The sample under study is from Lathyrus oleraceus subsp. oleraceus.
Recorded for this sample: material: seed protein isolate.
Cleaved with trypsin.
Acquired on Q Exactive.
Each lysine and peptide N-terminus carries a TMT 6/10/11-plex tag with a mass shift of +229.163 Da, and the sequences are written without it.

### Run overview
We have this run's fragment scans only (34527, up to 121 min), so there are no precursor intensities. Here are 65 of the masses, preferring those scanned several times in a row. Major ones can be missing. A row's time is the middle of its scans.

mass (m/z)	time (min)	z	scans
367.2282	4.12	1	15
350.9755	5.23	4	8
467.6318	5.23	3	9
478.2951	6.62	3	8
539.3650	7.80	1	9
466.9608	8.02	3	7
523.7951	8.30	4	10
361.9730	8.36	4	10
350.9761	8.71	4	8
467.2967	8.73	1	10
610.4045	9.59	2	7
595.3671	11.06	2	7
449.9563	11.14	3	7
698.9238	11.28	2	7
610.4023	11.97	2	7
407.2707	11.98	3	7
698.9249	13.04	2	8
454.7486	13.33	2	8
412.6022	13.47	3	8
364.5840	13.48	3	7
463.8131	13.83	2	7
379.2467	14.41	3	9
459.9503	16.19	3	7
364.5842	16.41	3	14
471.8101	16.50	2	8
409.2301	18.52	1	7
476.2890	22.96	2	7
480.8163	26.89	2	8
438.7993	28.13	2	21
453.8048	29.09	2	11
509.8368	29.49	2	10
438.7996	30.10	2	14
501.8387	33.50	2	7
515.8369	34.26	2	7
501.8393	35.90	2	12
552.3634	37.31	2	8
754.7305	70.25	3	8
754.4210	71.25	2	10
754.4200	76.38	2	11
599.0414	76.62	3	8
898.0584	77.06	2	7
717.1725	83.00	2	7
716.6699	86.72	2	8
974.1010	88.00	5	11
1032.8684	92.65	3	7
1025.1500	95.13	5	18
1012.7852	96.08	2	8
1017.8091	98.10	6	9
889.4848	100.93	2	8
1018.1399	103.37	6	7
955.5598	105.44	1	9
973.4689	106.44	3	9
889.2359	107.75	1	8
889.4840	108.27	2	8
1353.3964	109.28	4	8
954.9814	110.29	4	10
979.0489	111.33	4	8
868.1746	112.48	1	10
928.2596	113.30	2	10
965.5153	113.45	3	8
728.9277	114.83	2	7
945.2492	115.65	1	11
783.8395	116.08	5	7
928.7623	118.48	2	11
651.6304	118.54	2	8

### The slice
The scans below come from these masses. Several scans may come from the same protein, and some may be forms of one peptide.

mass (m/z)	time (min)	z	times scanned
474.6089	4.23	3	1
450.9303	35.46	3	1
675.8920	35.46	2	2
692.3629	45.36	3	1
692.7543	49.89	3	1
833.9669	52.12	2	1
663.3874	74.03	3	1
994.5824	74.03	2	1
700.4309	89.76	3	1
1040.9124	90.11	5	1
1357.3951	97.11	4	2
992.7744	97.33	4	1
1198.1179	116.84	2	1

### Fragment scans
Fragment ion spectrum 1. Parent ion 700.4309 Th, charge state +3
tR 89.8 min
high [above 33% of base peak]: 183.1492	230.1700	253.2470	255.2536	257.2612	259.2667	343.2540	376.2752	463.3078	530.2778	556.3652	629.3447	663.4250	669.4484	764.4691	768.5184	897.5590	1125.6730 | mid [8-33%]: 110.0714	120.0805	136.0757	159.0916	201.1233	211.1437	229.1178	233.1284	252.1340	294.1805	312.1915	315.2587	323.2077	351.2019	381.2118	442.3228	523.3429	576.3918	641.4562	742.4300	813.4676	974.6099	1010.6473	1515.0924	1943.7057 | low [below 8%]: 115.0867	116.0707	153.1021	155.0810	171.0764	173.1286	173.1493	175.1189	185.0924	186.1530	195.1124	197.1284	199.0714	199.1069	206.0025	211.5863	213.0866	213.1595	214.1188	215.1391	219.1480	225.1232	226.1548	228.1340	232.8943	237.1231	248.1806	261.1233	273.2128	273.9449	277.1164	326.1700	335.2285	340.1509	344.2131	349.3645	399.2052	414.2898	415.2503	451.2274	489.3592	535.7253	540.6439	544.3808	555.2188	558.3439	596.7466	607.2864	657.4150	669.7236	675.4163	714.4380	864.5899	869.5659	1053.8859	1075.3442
Top hit: IVNLVEIDPLTSLSK
How sure: confident, 99%
Peaks accounted for:
556.3652 b3
669.4484 b4
463.3078 y2
230.1700 cleaved tag
897.5590 b6
768.5184 b5
376.2752 y1
764.4691 y5
1125.6730 b8
663.4250 y4
343.2540 b1
183.1492 int. PL-CO
576.3918 y3
641.4562 a4
442.3228 b2
315.2587 a1
323.2077 y4-H2O²⁺
211.1437 int. PL
974.6099 y7
1010.6473 b7
294.1805 int. PLT-H2O
201.1233 int. SL
229.1178 int. VE
312.1915 int. PLT
197.1284 int. LT-H2O
869.5659 a6
215.1391 int. LT
326.1700 int. IDP
213.0866 int. DP
185.0924 int. DP-CO
173.1286 int. SL-CO
214.1188 int. VN
213.1595 int. LV
228.1340 int. NL

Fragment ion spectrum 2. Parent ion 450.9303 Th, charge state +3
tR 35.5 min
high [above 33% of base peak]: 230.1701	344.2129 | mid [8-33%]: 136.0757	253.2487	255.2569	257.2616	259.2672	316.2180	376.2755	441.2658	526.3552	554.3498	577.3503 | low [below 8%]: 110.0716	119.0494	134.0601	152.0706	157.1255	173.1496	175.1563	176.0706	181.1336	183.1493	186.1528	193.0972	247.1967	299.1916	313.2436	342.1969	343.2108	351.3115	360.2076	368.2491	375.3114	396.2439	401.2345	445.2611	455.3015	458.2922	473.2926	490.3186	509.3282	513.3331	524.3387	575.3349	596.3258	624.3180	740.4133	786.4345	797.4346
Top hit: NPLEEYK
How sure: leaning, 80%
Peaks accounted for:
344.2129 b1
230.1701 cleaved tag
526.3552 a3
136.0757 imm(Y)
441.2658 b2
316.2180 a1
554.3498 b3
376.2755 y1

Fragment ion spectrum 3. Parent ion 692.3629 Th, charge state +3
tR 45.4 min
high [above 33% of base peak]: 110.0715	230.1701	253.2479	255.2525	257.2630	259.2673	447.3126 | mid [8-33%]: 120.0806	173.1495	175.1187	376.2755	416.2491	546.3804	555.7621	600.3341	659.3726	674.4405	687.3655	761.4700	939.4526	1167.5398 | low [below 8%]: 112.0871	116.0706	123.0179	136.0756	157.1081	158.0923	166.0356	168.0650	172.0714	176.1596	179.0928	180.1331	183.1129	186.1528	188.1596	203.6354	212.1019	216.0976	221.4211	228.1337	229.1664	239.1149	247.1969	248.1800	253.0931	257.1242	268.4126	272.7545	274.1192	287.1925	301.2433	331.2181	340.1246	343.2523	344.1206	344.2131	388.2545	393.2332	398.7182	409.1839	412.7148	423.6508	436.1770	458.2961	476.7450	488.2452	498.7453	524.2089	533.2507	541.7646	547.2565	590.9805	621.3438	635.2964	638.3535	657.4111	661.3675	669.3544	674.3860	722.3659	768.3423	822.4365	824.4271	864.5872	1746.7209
Top hit: WPSSHDGNGFSQVAK
How sure: confident, 99%
Peaks accounted for:
230.1701 cleaved tag
447.3126 y2
110.0715 imm(H)
939.4526 b6
1167.5398 b9
416.2491 b1
376.2755 y1
687.3655 b4
546.3804 y3
120.0806 imm(F)
761.4700 y5
659.3726 a4
674.4405 y4
555.7621 b8²⁺
600.3341 b3
388.2545 a1
669.3544 b4-H2O
524.2089 int. PSSHD
824.4271 b5
498.7453 b7²⁺
657.4111 y4-NH3
340.1246 int. SHD
412.7148 b5²⁺
344.1206 int. DGNG
409.1839 int. PSSH

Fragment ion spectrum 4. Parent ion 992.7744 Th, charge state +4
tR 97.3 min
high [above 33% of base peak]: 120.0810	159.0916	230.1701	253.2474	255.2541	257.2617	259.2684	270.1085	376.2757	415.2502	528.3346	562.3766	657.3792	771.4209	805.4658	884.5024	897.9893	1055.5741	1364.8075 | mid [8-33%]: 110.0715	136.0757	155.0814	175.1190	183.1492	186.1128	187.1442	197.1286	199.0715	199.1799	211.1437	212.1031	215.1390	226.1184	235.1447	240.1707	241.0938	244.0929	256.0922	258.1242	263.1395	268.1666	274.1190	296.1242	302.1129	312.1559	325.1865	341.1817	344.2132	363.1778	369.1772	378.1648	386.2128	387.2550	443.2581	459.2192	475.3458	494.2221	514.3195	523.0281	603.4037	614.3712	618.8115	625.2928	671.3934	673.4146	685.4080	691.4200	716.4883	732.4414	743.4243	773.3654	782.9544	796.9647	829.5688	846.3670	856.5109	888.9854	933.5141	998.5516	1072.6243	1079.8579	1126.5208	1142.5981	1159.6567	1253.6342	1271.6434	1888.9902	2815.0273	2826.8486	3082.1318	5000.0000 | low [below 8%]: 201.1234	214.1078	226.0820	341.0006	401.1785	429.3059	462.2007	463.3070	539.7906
Top hit: NAIENLNGSELLTQTIYVDWAFSSGPINESVK
How sure: confident, 99%
Peaks accounted for:
771.4209 b5
376.2757 y1
230.1701 cleaved tag
562.3766 y3
884.5024 b6
528.3346 b3
1055.5741 b8
805.4658 y5
415.2502 b2
120.0810 imm(F)
159.0916 imm(W)
657.3792 b4
136.0757 imm(Y)
1253.6342 b10-H2O
998.5516 b7
1271.6434 b10
475.3458 y2
325.1865 int. PIN
691.4200 y4
378.1648 int. YVD
1072.6243 y8
387.2550 a2
1142.5981 b9
1159.6567 y9
344.2132 b1
673.4146 y4-H2O
268.1666 int. GPI
743.4243 a5
856.5109 a6

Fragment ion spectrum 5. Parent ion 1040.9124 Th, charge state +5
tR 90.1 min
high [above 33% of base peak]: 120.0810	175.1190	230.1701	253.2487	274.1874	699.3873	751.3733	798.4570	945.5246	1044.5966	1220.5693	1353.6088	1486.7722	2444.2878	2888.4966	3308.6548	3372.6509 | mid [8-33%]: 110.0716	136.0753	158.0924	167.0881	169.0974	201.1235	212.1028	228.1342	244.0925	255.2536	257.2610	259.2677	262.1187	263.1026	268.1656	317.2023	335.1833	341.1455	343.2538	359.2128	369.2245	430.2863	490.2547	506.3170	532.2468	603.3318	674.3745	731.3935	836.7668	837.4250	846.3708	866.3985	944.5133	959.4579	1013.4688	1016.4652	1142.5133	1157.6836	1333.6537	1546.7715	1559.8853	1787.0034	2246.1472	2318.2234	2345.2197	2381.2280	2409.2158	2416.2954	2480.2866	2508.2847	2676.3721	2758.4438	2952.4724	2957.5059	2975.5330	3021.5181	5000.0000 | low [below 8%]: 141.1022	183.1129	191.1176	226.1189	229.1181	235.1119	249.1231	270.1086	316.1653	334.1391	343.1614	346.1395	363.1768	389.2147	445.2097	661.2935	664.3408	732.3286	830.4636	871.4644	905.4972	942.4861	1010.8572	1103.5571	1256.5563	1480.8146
Top hit: unidentified

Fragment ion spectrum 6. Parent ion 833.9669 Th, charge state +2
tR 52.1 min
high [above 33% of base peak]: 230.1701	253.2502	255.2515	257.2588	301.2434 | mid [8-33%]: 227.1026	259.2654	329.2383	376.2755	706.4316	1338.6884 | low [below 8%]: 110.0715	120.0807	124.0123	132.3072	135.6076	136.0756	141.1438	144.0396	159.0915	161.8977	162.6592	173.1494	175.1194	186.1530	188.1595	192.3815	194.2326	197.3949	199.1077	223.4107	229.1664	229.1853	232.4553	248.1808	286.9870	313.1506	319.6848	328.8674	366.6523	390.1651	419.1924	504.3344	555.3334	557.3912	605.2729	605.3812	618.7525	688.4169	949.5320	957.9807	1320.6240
Top hit: VPEYGWTTQK
How sure: confident, 99%
Peaks accounted for:
230.1701 cleaved tag
301.2434 a1
329.2383 b1
376.2755 y1
1338.6884 y9
706.4316 y4
605.3812 y3
504.3344 y2
949.5320 y6
159.0915 imm(W)
390.1651 int. PEY
555.3334 b3
688.4169 y4-H2O
136.0756 imm(Y)

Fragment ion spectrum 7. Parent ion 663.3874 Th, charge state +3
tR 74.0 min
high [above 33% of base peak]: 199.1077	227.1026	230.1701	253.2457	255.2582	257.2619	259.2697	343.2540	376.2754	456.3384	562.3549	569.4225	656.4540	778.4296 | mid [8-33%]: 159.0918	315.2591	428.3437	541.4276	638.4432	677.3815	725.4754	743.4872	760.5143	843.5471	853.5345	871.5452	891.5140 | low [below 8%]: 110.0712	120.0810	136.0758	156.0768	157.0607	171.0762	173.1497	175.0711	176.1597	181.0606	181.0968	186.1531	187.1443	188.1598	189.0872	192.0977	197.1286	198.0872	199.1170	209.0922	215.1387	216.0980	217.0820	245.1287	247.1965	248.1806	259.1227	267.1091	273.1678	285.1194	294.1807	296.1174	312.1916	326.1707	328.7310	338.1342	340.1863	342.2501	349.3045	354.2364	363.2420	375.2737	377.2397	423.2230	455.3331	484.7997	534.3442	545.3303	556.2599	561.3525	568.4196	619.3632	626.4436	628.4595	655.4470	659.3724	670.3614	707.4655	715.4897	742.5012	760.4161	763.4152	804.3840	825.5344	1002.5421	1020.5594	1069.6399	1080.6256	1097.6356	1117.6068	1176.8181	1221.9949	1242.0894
Top hit: LLISSQPEITDWK
How sure: confident, 99%
Peaks accounted for:
456.3384 b2
562.3549 y2
569.4225 b3
230.1701 cleaved tag
376.2754 y1
227.1026 int. PE
343.2540 b1
778.4296 y4
656.4540 b4
199.1077 int. PE-CO
871.5452 b6
725.4754 b5-H2O
677.3815 y3
638.4432 b4-H2O
743.4872 b5
853.5345 b6-H2O
891.5140 y5
843.5471 a6
315.2591 a1
159.0918 imm(W)
428.3437 a2
541.4276 a3
1097.6356 b8
340.1863 int. PEI
1117.6068 y7
216.0980 int. SQ
215.1387 int. IT
715.4897 a5
175.0711 int. SS
209.0922 int. PE-H2O
1020.5594 y6
1002.5421 y6-H2O
197.1286 int. IT-H2O
628.4595 a4
157.0607 int. SS-H2O
760.4161 y4-H2O
556.2599 int. PEITD
273.1678 y2-NH3²⁺
217.0820 int. TD
189.0872 int. TD-CO
545.3303 y2-NH3
659.3724 y3-H2O
1069.6399 a8
187.1443 int. IT-CO
198.0872 int. SQ-H2O

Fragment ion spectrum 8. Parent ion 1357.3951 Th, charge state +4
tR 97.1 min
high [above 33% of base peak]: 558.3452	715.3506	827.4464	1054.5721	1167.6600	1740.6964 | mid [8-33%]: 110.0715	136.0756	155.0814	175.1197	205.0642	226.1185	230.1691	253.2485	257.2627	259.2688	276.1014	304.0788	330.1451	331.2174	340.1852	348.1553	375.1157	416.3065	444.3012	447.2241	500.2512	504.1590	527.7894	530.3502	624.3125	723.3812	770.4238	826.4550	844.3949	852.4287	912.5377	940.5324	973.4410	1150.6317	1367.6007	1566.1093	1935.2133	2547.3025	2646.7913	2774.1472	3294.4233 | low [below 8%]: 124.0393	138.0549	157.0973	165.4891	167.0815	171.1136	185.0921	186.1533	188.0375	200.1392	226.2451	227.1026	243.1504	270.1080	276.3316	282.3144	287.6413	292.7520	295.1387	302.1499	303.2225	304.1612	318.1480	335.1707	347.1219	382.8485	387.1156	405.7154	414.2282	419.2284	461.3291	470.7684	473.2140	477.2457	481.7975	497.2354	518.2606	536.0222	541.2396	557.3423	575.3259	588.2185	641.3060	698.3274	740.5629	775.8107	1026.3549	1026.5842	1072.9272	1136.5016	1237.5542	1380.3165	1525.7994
Top hit: no reliable match

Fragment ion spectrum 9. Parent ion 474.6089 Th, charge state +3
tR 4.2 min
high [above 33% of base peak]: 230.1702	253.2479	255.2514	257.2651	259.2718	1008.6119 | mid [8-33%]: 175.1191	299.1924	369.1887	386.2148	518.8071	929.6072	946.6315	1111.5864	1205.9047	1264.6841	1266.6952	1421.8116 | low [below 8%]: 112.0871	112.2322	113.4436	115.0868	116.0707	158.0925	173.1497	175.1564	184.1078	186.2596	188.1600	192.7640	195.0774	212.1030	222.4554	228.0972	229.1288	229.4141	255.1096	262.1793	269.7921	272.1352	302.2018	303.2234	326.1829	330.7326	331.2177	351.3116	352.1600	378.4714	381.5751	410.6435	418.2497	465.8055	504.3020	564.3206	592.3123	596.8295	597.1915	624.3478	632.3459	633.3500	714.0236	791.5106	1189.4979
Top hit: TSSSSKPNR
How sure: leaning, 70%
Peaks accounted for:
230.1702 cleaved tag
518.8071 b6²⁺
175.1191 y1
1421.8116 p
369.1887 y3-NH3
386.2148 y3
624.3478 b8²⁺
564.3206 a4
331.2177 b1
592.3123 b4
112.0871 imm(R-NH3)
158.0925 y1-NH3
418.2497 b2
272.1352 y2-NH3
303.2234 a1

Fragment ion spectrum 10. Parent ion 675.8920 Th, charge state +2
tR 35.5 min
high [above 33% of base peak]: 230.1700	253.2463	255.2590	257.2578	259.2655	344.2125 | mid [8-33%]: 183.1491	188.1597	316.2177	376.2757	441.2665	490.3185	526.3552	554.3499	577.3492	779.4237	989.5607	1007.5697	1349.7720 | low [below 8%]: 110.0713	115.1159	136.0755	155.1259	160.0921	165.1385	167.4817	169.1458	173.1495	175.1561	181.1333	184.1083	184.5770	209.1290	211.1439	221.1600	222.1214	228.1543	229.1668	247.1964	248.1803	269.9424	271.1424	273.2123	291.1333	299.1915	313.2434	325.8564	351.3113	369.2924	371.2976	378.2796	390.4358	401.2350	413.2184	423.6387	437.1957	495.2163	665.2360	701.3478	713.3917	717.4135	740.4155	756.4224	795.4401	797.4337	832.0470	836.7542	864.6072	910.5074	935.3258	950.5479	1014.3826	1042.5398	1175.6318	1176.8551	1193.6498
Top hit: NPLEEYK
How sure: fairly confident, 90%
Peaks accounted for:
230.1700 cleaved tag
344.2125 b1
316.2177 a1
376.2757 y1
441.2665 b2
526.3552 a3
1007.5697 y6
554.3499 b3
136.0755 imm(Y)
910.5074 y5

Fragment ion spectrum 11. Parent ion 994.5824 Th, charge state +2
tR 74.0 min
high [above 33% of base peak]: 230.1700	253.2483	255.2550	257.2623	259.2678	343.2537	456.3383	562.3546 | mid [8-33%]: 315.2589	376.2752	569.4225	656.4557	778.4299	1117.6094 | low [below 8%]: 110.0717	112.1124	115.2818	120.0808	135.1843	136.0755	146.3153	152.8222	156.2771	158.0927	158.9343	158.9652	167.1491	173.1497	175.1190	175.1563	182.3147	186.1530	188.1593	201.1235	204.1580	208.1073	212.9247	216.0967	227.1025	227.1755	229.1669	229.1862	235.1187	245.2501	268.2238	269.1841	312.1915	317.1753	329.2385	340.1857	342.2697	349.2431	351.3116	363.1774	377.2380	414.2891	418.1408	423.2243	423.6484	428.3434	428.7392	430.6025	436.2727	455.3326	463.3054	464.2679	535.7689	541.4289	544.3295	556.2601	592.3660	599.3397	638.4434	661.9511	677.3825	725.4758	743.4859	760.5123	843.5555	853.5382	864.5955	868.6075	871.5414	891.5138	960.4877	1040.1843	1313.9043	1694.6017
The same neutral mass as scan 7, in a different charge state and at about the same time. Recurring here: scan 7's b5, b6, y1, y2, y3, y4, y5 and y7.
Top hit: LLISSQPEITDWK
How sure: confident, 99%
Peaks accounted for:
230.1700 cleaved tag
456.3383 b2
343.2537 b1
562.3546 y2
315.2589 a1
569.4225 b3
376.2752 y1
1117.6094 y7
656.4557 b4
778.4299 y4
428.3434 a2
743.4859 b5
725.4758 b5-H2O
871.5414 b6
677.3825 y3
853.5382 b6-H2O
843.5555 a6
891.5138 y5
638.4434 b4-H2O
541.4289 a3
556.2601 int. PEITD
340.1857 int. PEI

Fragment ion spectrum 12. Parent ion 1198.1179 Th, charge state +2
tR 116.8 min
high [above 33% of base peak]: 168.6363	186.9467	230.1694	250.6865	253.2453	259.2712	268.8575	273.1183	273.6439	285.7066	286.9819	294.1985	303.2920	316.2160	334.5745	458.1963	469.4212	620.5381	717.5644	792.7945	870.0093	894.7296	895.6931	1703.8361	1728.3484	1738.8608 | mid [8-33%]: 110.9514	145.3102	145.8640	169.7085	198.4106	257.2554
Top hit: none found

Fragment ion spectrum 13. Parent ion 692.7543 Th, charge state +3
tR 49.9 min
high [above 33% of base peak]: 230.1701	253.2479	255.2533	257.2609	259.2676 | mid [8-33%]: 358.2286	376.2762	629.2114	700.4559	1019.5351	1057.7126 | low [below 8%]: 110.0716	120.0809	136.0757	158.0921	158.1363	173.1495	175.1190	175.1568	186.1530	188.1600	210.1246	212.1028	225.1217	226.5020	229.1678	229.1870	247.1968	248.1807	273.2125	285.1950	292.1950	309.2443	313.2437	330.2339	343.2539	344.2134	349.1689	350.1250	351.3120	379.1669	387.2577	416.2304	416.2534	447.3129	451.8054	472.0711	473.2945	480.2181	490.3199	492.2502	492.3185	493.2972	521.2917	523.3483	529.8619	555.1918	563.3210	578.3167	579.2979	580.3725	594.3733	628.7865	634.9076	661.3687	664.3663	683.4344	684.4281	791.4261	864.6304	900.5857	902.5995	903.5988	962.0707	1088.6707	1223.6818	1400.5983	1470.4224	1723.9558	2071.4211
Top hit: QYGNVLDKPLNK
How sure: confident, 99%
Peaks accounted for:
230.1701 cleaved tag
1057.7126 y5
700.4559 y4
376.2762 y1
1019.5351 b7
358.2286 b1
330.2339 a1
490.3199 y2
136.0757 imm(Y)
791.4261 b5
473.2945 y2-NH3
493.2972 a2
521.2917 b2
683.4344 y4-NH3
578.3167 b3
634.9076 y7-NH3²⁺

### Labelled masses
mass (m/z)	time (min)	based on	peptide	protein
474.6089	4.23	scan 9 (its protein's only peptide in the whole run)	TSSSSKPNR (uncertain)	Uncharacterized protein (A0A9D4WMY0), if the peptide is right (rests on one peptide)
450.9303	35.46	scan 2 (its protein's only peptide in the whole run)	NPLEEYK (uncertain)	Protein translocase subunit SecA (A0A9D5AFF7), if the peptide is right (rests on one peptide)
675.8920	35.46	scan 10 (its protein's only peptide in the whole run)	NPLEEYK	Protein translocase subunit SecA (A0A9D5AFF7) (rests on one peptide)
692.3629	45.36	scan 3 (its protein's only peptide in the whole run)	WPSSHDGNGFSQVAK	Alpha-galactosidase (A0A9D4ZT98) (rests on one peptide)
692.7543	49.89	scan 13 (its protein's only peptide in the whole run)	QYGNVLDKPLNK	Trafficking protein particle complex subunit 5 (A0A9D5AJ56) (rests on one peptide)
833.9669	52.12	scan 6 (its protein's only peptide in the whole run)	VPEYGWTTQK	Tobamovirus multiplication protein 3 (A0A9D5A911) (rests on one peptide)
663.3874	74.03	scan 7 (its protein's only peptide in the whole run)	LLISSQPEITDWK	Protein SLOW GREEN 1, chloroplastic (A0A9D4ZX40) (rests on one peptide)
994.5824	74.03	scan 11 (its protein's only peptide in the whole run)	LLISSQPEITDWK	Protein SLOW GREEN 1, chloroplastic (A0A9D4ZX40) (rests on one peptide)
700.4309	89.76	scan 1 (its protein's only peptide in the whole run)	IVNLVEIDPLTSLSK	U2A'/phosphoprotein 32 family A C-terminal domain-containing protein (A0A9D5BEG5) (rests on one peptide)
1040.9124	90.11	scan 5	unknown	-
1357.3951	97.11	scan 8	unknown	-
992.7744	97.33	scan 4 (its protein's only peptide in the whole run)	NAIENLNGSELLTQTIYVDWAFSSGPINESVK	RNA-binding protein 8A (A0A9D4YJ97) (rests on one peptide)
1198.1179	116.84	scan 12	unknown	-